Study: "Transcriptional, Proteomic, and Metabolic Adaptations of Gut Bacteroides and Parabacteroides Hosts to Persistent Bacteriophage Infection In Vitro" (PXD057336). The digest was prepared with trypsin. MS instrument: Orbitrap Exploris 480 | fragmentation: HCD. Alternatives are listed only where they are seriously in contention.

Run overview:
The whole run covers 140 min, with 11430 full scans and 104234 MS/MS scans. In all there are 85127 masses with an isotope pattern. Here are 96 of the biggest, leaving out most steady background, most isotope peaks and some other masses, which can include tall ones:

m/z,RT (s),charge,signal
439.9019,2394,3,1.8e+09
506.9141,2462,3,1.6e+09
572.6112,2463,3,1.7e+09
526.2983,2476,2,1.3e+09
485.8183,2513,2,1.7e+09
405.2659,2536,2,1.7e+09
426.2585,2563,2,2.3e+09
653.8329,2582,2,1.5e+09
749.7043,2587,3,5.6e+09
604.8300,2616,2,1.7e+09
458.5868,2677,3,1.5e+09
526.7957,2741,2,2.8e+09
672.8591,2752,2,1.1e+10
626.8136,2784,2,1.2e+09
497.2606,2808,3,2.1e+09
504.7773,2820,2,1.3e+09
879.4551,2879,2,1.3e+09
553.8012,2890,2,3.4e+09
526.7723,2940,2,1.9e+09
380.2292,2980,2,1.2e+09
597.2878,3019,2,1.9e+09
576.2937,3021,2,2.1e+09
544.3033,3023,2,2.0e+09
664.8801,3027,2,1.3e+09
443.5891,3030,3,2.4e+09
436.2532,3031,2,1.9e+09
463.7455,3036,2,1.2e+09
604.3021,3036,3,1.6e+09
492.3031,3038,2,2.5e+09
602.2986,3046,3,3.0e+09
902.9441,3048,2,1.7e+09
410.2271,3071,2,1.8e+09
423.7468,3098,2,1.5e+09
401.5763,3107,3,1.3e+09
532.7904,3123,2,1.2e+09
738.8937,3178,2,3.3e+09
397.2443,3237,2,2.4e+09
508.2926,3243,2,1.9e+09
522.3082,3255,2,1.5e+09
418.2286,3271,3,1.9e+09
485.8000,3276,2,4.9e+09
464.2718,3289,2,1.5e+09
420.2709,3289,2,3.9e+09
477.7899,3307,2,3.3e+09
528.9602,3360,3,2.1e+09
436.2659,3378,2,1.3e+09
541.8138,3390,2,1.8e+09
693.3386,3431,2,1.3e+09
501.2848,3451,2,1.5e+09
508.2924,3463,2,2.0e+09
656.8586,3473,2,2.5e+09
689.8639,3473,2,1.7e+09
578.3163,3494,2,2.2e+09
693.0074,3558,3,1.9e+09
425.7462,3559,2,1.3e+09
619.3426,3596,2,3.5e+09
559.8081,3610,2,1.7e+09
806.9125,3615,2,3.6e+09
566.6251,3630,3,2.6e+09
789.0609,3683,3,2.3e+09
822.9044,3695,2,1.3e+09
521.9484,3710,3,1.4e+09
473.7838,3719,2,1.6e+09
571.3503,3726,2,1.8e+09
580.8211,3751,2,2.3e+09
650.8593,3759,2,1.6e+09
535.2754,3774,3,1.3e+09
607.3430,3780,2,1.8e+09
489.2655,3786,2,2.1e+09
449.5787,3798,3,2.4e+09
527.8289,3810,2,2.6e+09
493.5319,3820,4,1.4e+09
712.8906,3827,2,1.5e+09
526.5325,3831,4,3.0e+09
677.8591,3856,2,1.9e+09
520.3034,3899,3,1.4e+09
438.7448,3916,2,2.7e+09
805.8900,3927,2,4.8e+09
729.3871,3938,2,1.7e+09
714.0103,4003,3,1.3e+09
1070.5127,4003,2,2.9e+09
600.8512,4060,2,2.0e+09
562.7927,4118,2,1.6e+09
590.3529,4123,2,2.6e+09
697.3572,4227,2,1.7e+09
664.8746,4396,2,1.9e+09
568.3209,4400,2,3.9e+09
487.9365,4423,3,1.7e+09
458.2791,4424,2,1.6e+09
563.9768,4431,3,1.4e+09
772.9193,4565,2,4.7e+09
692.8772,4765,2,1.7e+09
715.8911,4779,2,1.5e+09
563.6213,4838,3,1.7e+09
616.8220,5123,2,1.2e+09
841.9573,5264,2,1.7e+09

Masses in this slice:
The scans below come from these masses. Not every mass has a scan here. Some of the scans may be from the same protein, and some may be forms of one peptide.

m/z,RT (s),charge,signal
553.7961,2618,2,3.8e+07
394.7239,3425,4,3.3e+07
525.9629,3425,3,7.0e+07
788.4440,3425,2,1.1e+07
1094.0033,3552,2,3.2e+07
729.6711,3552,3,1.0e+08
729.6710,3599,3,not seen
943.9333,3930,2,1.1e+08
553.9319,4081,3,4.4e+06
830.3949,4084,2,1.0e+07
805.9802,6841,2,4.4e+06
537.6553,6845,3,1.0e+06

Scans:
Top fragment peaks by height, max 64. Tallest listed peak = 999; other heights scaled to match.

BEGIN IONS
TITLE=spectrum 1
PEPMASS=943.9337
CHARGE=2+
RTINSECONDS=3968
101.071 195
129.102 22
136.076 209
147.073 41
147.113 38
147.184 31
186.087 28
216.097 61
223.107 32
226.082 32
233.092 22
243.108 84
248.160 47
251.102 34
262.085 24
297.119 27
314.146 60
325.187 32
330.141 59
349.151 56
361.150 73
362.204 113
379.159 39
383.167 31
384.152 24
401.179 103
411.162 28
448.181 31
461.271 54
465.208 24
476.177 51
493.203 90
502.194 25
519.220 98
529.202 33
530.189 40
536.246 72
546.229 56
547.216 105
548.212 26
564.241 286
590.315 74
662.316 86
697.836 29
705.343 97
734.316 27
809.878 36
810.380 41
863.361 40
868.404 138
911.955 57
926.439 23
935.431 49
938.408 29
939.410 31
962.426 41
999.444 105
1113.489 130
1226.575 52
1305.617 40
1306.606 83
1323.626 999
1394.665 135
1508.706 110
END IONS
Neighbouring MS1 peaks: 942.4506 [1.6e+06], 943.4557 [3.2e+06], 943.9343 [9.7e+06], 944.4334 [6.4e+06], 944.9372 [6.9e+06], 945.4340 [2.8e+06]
Fragment ions: 101.071: immonium Q, 129.102: y1-H2O+, 136.076: immonium Y, 147.113: y1+, 186.087: internal NA, 216.097: internal SQ, 223.107: a2+, 233.092: b2-H2O+, 243.108: internal QN, 248.160: y2+, 251.102: b2+, 314.146: internal QNA, 325.187: internal PLN, 330.141: internal SQN, 361.150: b3-H2O+, 362.204: y3+, 379.159: b3+, 401.179: internal SQNA, 461.271: y4+, 465.208: a4+, 476.177: b4-NH3+, 493.203: b4+, 536.246: a5+, 546.229: b5-H2O+, 547.216: b5-NH3+, 564.241: b5+, 590.315: y5+, 662.316: y11++, 697.836: y12++, 705.343: y6+, 734.316: internal PLNMYD, 809.878: y14-H2O++, 810.380: y14-NH3++, 868.404: y7+, 999.444: y8+, 1113.489: y9+, 1226.575: y10+, 1305.617: y11-H2O+, 1306.606: y11-NH3+, 1323.626: y11+, 1394.665: y12+, 1508.706: y13+
Proposed peptide: YSQNAPLNMYDEVNTK
Reliability: 99%

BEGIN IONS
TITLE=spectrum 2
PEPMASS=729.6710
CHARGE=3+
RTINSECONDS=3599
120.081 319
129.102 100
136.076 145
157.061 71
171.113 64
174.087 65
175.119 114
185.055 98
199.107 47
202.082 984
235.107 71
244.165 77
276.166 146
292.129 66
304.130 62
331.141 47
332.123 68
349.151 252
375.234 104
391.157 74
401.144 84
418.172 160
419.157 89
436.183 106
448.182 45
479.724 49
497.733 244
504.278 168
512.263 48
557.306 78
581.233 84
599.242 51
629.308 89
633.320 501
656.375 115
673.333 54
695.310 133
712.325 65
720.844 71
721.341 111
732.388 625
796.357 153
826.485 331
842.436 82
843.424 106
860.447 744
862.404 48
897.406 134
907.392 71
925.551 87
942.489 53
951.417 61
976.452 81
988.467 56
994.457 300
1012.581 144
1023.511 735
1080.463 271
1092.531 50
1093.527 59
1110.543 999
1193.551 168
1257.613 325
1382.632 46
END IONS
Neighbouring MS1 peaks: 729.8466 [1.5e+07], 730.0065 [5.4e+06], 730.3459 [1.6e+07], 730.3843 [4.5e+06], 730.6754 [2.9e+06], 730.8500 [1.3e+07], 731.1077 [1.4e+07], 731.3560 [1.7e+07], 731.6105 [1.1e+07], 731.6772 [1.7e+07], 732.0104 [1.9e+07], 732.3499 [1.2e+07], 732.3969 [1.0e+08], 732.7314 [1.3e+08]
Fragment ions: 136.076: immonium Y, 175.119: y1+, 244.165: a3+, 497.733: y9++, 673.333: b6+, 695.310: y6+, 796.357: y7+, 897.406: y8+, 951.417: b8+, 976.452: y9-H2O+, 994.457: y9+, 1080.463: b9+, 1193.551: b10+
Proposed peptide: LASTHYYDELPTTGNEYGR
Reliability: 90%
Looks chimeric with: SNFSYQVEEVTR/2 at m/z 729.85, with 202.082: b2+, 276.166: y2+, 349.151: b3+, 375.234: y3+, 436.183: b4+, 504.278: y4+, 599.242: b5+, 633.320: y5+, 732.388: y6+, 860.447: y7+, 1023.511: y8+, 1110.543: y9+, 1257.613: y10+

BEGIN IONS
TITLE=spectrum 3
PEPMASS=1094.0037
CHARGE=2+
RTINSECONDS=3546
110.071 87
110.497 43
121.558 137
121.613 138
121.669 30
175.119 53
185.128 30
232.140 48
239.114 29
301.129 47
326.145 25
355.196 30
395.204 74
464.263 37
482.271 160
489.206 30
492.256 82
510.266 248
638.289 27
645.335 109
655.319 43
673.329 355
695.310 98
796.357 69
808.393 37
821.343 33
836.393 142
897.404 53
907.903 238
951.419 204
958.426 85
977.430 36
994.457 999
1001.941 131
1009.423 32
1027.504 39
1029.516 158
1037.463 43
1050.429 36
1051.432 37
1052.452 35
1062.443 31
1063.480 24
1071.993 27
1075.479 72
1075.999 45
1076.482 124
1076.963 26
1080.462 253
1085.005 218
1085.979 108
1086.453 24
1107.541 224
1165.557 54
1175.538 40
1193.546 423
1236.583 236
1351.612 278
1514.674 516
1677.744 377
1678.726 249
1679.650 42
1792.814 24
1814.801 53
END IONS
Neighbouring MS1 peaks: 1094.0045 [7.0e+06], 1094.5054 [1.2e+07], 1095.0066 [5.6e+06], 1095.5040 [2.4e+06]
The same neutral mass as scan 2, at another charge. Recurring here: that scan's b8+, b9+, b10+, y1+, y6+, y7+, y8+ and y9+.
Fragment ions: 110.071: immonium H, 175.119: y1+, 185.128: b2+, 232.140: y2+, 239.114: internal TH, 301.129: internal HY, 326.145: internal STH, 355.196: b4-H2O+, 395.204: y3+, 482.271: a5+, 489.206: internal STHY, 492.256: b5-H2O+, 510.266: b5+, 638.289: y5+, 645.335: a6+, 655.319: b6-H2O+, 673.329: b6+, 695.310: y6+, 796.357: y7+, 808.393: a7+, 836.393: b7+, 897.404: y8+, 907.903: y15++, 951.419: b8+, 958.426: y16++, 977.430: y9-NH3+, 994.457: y9+, 1001.941: y17++, 1037.463: y18++, 1062.443: b9-H2O+, 1080.462: b9+, 1085.005: p-H2O++, 1107.541: y10+, 1165.557: a10+, 1175.538: b10-H2O+, 1193.546: b10+, 1236.583: y11+, 1351.612: y12+, 1514.674: y13+, 1677.744: y14+, 1792.814: b16+, 1814.801: y15+
Proposed peptide: LASTHYYDELPTTGNEYGR
Reliability: 99%

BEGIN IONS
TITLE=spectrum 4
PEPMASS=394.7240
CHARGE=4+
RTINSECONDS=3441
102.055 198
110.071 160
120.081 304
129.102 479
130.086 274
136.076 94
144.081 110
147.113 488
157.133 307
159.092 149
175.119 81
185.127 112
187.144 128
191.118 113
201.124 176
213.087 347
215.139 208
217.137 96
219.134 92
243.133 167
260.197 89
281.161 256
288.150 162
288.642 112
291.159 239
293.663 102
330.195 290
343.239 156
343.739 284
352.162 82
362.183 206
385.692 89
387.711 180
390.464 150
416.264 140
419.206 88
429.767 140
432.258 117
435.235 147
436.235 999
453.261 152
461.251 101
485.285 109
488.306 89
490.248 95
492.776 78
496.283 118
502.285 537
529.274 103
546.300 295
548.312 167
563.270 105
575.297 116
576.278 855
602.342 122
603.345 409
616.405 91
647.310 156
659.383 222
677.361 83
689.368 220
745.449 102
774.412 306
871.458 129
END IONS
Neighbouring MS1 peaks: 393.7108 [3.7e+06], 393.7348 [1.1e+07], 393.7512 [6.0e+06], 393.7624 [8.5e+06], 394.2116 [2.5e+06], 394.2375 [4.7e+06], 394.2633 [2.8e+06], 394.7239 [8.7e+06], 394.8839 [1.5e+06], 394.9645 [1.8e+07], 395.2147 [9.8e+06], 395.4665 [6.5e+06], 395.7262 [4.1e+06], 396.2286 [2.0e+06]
Fragment ions: 102.055: immonium E, 120.081: immonium F, 129.102: y1-H2O+, 130.086: y1-NH3+, 147.113: y1+, 191.118: a2+, 260.197: y2+, 390.464: p-NH3++++, 419.206: internal FRD, 429.767: y7++, 453.261: y11+++, 485.285: y8-H2O++, 488.306: y4+, 490.248: b4+, 502.285: y12+++, 616.405: y5+, 745.449: y6+
Proposed peptide: AFRDVELEKEVLK
Reliability: 99%

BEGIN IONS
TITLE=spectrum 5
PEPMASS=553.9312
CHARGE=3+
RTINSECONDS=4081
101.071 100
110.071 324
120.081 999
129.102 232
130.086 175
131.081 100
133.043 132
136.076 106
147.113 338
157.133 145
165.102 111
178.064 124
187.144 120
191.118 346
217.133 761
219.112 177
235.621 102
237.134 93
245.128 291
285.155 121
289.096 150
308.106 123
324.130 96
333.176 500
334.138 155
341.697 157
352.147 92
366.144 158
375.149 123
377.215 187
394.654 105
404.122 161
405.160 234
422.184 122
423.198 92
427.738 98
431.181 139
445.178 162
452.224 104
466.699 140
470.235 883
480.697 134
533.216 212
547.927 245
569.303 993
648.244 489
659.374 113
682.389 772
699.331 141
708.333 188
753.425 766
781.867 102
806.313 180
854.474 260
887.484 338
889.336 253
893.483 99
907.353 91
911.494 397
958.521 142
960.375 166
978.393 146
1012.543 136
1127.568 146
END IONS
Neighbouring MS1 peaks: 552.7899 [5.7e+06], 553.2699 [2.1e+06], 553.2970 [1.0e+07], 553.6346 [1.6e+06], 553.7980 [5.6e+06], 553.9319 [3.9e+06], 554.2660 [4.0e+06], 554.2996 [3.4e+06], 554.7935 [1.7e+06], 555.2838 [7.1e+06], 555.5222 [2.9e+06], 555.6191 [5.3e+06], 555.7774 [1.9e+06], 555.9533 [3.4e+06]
Fragment ions: 101.071: immonium Q, 110.071: immonium H, 120.081: immonium F, 129.102: y1-H2O+, 130.086: y1-NH3+, 133.043: immonium C(cam), 147.113: y1+, 217.133: a2+, 235.621: y4++, 237.134: internal VH, 245.128: b2+, 285.155: y5++, 289.096: internal C[+57.0215]Q, 308.106: internal FC[+57.0215], 324.130: internal HGE, 333.176: y3+, 341.697: y6++, 375.149: internal DTGT, 377.215: y7++, 404.122: internal C[+57.0215]QD, 405.160: b3+, 423.198: internal VHGE, 427.738: y8++, 452.224: y4-H2O+, 470.235: y4+, 533.216: b4+, 547.927: p-H2O+++, 569.303: y5+, 648.244: b5+, 682.389: y6+, 699.331: y13-H2O++, 708.333: y13++, 753.425: y7+, 781.867: y14++, 806.313: b7+, 854.474: y8+, 893.483: y9-H2O+, 907.353: b8+, 911.494: y9+, 978.393: b9+, 1012.543: y10+, 1127.568: y11+
Proposed peptide: PFC[+57.0215]QDTGTAIVHGEK
Reliability: 99%

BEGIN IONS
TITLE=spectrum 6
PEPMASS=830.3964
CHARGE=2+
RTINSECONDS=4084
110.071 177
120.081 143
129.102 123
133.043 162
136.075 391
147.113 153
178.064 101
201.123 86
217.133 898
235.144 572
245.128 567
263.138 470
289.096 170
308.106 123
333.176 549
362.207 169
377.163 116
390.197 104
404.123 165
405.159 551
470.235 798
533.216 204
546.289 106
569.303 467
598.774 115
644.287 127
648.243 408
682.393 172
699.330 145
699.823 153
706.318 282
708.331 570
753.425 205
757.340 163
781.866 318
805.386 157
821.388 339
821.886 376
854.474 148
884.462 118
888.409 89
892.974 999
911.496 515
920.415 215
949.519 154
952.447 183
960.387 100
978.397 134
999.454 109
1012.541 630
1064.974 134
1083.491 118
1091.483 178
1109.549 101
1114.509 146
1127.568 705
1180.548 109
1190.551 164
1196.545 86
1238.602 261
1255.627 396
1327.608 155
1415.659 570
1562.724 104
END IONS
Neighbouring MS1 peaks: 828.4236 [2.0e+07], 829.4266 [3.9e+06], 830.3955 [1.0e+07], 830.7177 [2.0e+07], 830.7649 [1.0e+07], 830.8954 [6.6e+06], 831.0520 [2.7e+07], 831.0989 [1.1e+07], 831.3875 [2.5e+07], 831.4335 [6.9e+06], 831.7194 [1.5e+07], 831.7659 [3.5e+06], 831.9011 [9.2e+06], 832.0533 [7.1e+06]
The same neutral mass as scan 5, at another charge and at about the same time. Recurring here: that scan's y6+, y7+, y8+, y9+, y10+, y11+, y13++ and y14++.
Fragment ions: 110.071: immonium H, 120.081: immonium F, 129.102: y1-H2O+, 133.043: immonium C(cam), 147.113: y1+, 217.133: a2+, 245.128: b2+, 289.096: internal C[+57.0215]Q, 308.106: internal FC[+57.0215], 333.176: y3+, 377.163: a3+, 404.123: internal C[+57.0215]QD, 405.159: b3+, 470.235: y4+, 533.216: b4+, 569.303: y5+, 648.243: b5+, 682.393: y6+, 699.330: y13-H2O++, 699.823: y13-NH3++, 708.331: y13++, 753.425: y7+, 757.340: b14++, 781.866: y14++, 821.388: p-H2O++, 821.886: p-NH3++, 854.474: y8+, 911.496: y9+, 960.387: b9-H2O+, 978.397: b9+, 1012.541: y10+, 1091.483: b10+, 1109.549: y11-H2O+, 1127.568: y11+, 1190.551: b11+, 1238.602: y12-NH3+, 1255.627: y12+, 1327.608: b12+, 1415.659: y13+, 1562.724: y14+
Proposed peptide: PFC[+57.0215]QDTGTAIVHGEK
Reliability: 99%

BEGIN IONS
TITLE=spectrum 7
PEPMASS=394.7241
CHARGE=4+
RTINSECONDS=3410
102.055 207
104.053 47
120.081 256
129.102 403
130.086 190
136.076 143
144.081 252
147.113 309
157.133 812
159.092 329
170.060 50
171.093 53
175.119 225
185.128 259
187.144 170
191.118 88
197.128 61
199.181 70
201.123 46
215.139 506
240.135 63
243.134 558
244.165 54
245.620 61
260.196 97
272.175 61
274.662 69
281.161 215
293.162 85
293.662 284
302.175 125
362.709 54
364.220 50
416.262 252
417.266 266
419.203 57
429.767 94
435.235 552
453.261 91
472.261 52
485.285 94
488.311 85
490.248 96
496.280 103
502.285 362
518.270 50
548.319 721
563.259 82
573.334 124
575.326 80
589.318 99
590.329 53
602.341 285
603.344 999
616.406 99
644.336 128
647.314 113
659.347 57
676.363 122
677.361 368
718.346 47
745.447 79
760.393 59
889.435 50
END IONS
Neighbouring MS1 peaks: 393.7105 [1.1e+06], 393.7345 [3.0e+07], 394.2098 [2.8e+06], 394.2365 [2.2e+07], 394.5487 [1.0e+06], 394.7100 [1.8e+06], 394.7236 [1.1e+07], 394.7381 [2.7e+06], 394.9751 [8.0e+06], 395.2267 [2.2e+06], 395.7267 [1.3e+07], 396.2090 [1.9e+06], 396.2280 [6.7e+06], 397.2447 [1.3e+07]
The same precursor as scan 4. Recurring here: scan 4's y1+, y2+, y4+, y5+, y6+, y7++, y11+++ and y12+++.
Fragment ions: 102.055: immonium E, 120.081: immonium F, 129.102: y1-H2O+, 130.086: y1-NH3+, 147.113: y1+, 191.118: a2+, 245.620: b4++, 260.196: y2+, 364.220: y6-H2O++, 429.767: y7++, 453.261: y11+++, 485.285: y8-H2O++, 488.311: y4+, 490.248: b4+, 502.285: y12+++, 589.318: b5+, 616.406: y5+, 718.346: b6+, 745.447: y6+
Proposed peptide: AFRDVELEKEVLK
Reliability: 99%

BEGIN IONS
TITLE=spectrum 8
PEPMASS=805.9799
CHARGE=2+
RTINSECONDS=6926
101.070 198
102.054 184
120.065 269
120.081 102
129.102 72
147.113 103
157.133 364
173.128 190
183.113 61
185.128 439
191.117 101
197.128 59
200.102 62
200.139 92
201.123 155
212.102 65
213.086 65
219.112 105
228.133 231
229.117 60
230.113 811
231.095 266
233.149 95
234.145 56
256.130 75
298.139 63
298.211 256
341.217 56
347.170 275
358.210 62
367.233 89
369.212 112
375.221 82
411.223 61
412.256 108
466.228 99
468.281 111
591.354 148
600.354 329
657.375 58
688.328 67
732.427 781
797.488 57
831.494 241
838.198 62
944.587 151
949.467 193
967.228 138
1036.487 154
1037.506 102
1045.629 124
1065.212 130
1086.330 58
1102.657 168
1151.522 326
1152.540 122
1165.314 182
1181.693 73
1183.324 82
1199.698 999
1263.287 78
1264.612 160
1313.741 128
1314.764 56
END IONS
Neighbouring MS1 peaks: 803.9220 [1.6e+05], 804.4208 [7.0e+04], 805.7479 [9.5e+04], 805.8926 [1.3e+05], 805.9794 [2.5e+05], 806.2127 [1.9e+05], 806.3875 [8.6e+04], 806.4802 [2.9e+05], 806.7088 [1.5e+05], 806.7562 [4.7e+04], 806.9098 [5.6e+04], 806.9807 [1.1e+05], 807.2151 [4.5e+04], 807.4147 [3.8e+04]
Fragment ions: 102.054: immonium E, 120.081: immonium F, 129.102: y1-H2O+, 147.113: y1+, 157.133: a2+, 185.128: b2+, 197.128: internal VP, 200.139: internal LN-CO, 201.123: internal VE-CO, 212.102: internal NP, 228.133: internal LN, 229.117: internal VE, 256.130: internal PGT, 298.211: b3+, 341.217: internal ILN, 358.210: internal PFL, 369.212: internal PGTL, 375.221: y3+, 412.256: b4+, 468.281: internal PGTLV, 591.354: y11-H2O++, 600.354: y11++, 657.375: y12++, 732.427: y6+, 831.494: y7+, 944.587: y8+, 1045.629: y9+, 1102.657: y10+, 1181.693: y11-H2O+, 1199.698: y11+, 1313.741: y12+
Proposed peptide: AILNPGTLVPFLVEK
Reliability: 99%
Looks chimeric with: FAQIDSPESGIMTSK/2 at m/z 805.89, with 219.112: b2+, 234.145: y2+, 347.170: b3+, 466.228: y4+, 949.467: y9+, 1151.522: y11+, 1264.612: y12+

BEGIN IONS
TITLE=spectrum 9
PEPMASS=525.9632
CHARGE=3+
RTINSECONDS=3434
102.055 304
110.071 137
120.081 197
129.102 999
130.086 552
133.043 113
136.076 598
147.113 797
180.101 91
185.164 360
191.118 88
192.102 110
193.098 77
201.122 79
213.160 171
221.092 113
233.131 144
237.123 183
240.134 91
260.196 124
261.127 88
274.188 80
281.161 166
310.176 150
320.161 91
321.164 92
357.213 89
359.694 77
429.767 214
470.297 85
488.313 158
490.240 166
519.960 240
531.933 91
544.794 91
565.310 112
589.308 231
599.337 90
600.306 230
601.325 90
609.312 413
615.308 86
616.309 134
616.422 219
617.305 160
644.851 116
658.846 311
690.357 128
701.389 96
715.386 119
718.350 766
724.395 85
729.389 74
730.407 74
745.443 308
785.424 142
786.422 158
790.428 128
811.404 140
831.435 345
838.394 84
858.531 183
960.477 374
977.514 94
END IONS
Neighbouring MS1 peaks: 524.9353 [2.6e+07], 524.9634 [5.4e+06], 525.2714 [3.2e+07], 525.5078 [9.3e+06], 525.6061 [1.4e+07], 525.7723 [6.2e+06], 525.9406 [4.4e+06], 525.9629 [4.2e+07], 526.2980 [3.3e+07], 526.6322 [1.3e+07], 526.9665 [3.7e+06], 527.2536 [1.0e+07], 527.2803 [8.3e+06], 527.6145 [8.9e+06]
The same neutral mass as scan 7, at another charge and at about the same time. Recurring here: that scan's b4+, b5+, b6+, y1+, y2+, y6+ and y7++.
Fragment ions: 102.055: immonium E, 120.081: immonium F, 129.102: y1-H2O+, 130.086: y1-NH3+, 147.113: y1+, 185.164: internal VL-CO, 191.118: a2+, 213.160: internal VL, 260.196: y2+, 357.213: internal KEV, 429.767: y7++, 470.297: y4-H2O+, 490.240: b4+, 519.960: p-H2O+++, 544.794: b9++, 589.308: b5+, 600.306: b10-H2O++, 609.312: b10++, 658.846: b11++, 690.357: a6+, 715.386: b12++, 718.350: b6+, 745.443: y6+, 831.435: b7+, 858.531: y7+, 960.477: b8+
Proposed peptide: AFRDVELEKEVLK
Reliability: 99%

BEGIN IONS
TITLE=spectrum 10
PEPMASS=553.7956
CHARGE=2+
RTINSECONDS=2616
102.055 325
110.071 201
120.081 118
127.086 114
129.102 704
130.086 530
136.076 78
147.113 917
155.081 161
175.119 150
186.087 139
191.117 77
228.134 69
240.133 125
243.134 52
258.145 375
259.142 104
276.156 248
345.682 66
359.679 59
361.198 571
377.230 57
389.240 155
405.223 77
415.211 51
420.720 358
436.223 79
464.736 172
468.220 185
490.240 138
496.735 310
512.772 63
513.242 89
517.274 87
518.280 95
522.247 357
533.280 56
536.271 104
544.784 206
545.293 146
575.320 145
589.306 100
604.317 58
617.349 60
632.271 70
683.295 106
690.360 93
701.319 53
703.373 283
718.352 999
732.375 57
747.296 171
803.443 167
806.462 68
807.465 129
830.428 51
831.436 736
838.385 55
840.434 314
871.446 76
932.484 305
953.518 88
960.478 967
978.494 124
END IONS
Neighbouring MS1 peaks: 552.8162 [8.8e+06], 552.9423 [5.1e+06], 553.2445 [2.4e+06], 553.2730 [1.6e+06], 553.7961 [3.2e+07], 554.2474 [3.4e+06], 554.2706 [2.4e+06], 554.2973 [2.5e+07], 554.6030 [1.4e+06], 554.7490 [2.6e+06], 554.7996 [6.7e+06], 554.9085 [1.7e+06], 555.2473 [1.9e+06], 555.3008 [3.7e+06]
Compared with scan 4, this peptide measures about 469.29 Da lighter. The peaks in common include that scan's b4+ and y1+. Shifted by that mass: that scan's y6+ to 276.156 (y2+ here).
Fragment ions: 102.055: immonium E, 120.081: immonium F, 129.102: y1-H2O+, 130.086: y1-NH3+, 147.113: y1+, 191.117: a2+, 243.134: internal EL, 258.145: y2-H2O+, 276.156: y2+, 359.679: b6++, 389.240: y3+, 490.240: b4+, 518.280: y4+, 544.784: p-H2O++, 589.306: b5+, 617.349: y5+, 690.360: a6+, 701.319: b6-NH3+, 718.352: b6+, 732.375: y6+, 803.443: a7+, 831.436: b7+, 871.446: y7-NH3+, 932.484: a8+, 960.478: b8+
Proposed peptide: AFRDVELEK
Reliability: 99%

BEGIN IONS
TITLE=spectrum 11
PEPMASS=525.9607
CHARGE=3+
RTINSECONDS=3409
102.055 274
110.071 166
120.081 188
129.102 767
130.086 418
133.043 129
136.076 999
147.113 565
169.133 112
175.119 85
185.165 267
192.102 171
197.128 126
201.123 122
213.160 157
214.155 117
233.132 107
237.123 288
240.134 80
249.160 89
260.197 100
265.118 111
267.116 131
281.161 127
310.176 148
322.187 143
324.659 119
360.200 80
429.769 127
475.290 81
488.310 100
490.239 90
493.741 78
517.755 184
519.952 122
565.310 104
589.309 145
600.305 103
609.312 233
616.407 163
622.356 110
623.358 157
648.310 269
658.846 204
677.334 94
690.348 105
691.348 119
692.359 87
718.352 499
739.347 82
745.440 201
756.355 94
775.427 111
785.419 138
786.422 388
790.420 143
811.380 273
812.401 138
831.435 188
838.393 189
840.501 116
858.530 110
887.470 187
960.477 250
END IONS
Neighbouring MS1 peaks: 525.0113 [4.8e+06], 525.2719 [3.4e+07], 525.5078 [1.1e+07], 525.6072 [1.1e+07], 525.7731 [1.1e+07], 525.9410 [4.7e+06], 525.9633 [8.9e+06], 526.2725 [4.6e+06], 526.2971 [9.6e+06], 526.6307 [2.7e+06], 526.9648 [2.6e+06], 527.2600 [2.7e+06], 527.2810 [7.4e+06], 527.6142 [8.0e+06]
The same neutral mass as scan 4, in a different charge state. Recurring here: scan 4's b4+, y1+, y2+, y4+, y5+, y6+ and y7++.
Fragment ions: 102.055: immonium E, 120.081: immonium F, 129.102: y1-H2O+, 130.086: y1-NH3+, 147.113: y1+, 260.197: y2+, 429.769: y7++, 488.310: y4+, 490.239: b4+, 589.309: b5+, 600.305: b10-H2O++, 609.312: b10++, 616.407: y5+, 658.846: b11++, 718.352: b6+, 745.440: y6+, 831.435: b7+, 858.530: y7+, 960.477: b8+
Proposed peptide: AFRDVELEKEVLK
Reliability: 99%

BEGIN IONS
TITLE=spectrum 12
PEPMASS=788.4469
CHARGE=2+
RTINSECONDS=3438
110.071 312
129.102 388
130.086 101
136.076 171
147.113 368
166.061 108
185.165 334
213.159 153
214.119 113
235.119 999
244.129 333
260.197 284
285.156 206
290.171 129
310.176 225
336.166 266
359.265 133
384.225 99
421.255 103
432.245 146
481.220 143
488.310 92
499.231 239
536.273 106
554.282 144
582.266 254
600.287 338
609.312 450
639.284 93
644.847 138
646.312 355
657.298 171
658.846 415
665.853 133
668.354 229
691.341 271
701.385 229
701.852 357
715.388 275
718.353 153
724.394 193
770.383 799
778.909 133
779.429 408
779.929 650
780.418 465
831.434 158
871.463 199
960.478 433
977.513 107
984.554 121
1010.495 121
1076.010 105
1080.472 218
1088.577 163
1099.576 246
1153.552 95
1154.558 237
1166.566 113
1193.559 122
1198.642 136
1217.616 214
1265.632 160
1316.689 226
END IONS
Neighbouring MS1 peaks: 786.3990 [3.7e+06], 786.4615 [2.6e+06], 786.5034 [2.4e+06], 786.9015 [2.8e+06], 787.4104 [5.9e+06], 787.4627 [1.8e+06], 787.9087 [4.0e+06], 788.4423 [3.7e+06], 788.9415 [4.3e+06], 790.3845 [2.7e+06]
Same neutral mass as scan 9, in a different charge state and at about the same time. The peaks in common include scan 9's b6+, b7+, b8+, b10++, b11++, b12++, y1+ and y2+.
Fragment ions: 129.102: y1-H2O+, 130.086: y1-NH3+, 147.113: y1+, 260.197: y2+, 359.265: y3+, 421.255: y7-NH3++, 488.310: y4+, 536.273: b9-NH3++, 609.312: b10++, 658.846: b11++, 715.388: b12++, 718.353: b6+, 779.429: p-H2O++, 779.929: p-NH3++, 831.434: b7+, 960.478: b8+, 1088.577: b9+, 1217.616: b10+, 1316.689: b11+
Proposed peptide: AFRDVELEKEVLK
Reliability: 90%

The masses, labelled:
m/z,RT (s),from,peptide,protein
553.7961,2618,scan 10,AFRDVELEK,Fumarate hydratase class I (A0AAQ0LSI1)
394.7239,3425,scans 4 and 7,AFRDVELEKEVLK,Fumarate hydratase class I (A0AAQ0LSI1)
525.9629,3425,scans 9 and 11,AFRDVELEKEVLK,Fumarate hydratase class I (A0AAQ0LSI1)
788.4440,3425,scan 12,AFRDVELEKEVLK,Fumarate hydratase class I (A0AAQ0LSI1)
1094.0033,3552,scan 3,LASTHYYDELPTTGNEYGR,Fumarate hydratase class I (A0AAQ0LSI1)
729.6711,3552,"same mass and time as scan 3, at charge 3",LASTHYYDELPTTGNEYGR,Fumarate hydratase class I (A0AAQ0LSI1)
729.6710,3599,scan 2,LASTHYYDELPTTGNEYGR,Fumarate hydratase class I (A0AAQ0LSI1)
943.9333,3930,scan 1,YSQNAPLNMYDEVNTK,Fumarate hydratase class I (A0AAQ0LSI1)
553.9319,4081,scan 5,PFC[+57.0215]QDTGTAIVHGEK,Fumarate hydratase class I (A0AAQ0LSI1)
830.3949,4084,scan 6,PFC[+57.0215]QDTGTAIVHGEK,Fumarate hydratase class I (A0AAQ0LSI1)
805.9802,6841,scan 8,AILNPGTLVPFLVEK,Fumarate hydratase class I (A0AAQ0LSI1)
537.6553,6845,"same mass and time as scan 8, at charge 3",AILNPGTLVPFLVEK,Fumarate hydratase class I (A0AAQ0LSI1)

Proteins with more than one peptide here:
- Scans 1, 2, 3, 4, 5, 6, 7, 8, 9, 10, 11 and 12: 6 peptides of Fumarate hydratase class I (DWX27_11400, A0AAQ0LSI1, Bacteroides intestinalis). These scans cover residues 104-118, 147-162, 202-216 and 248-279 of its 546 residues.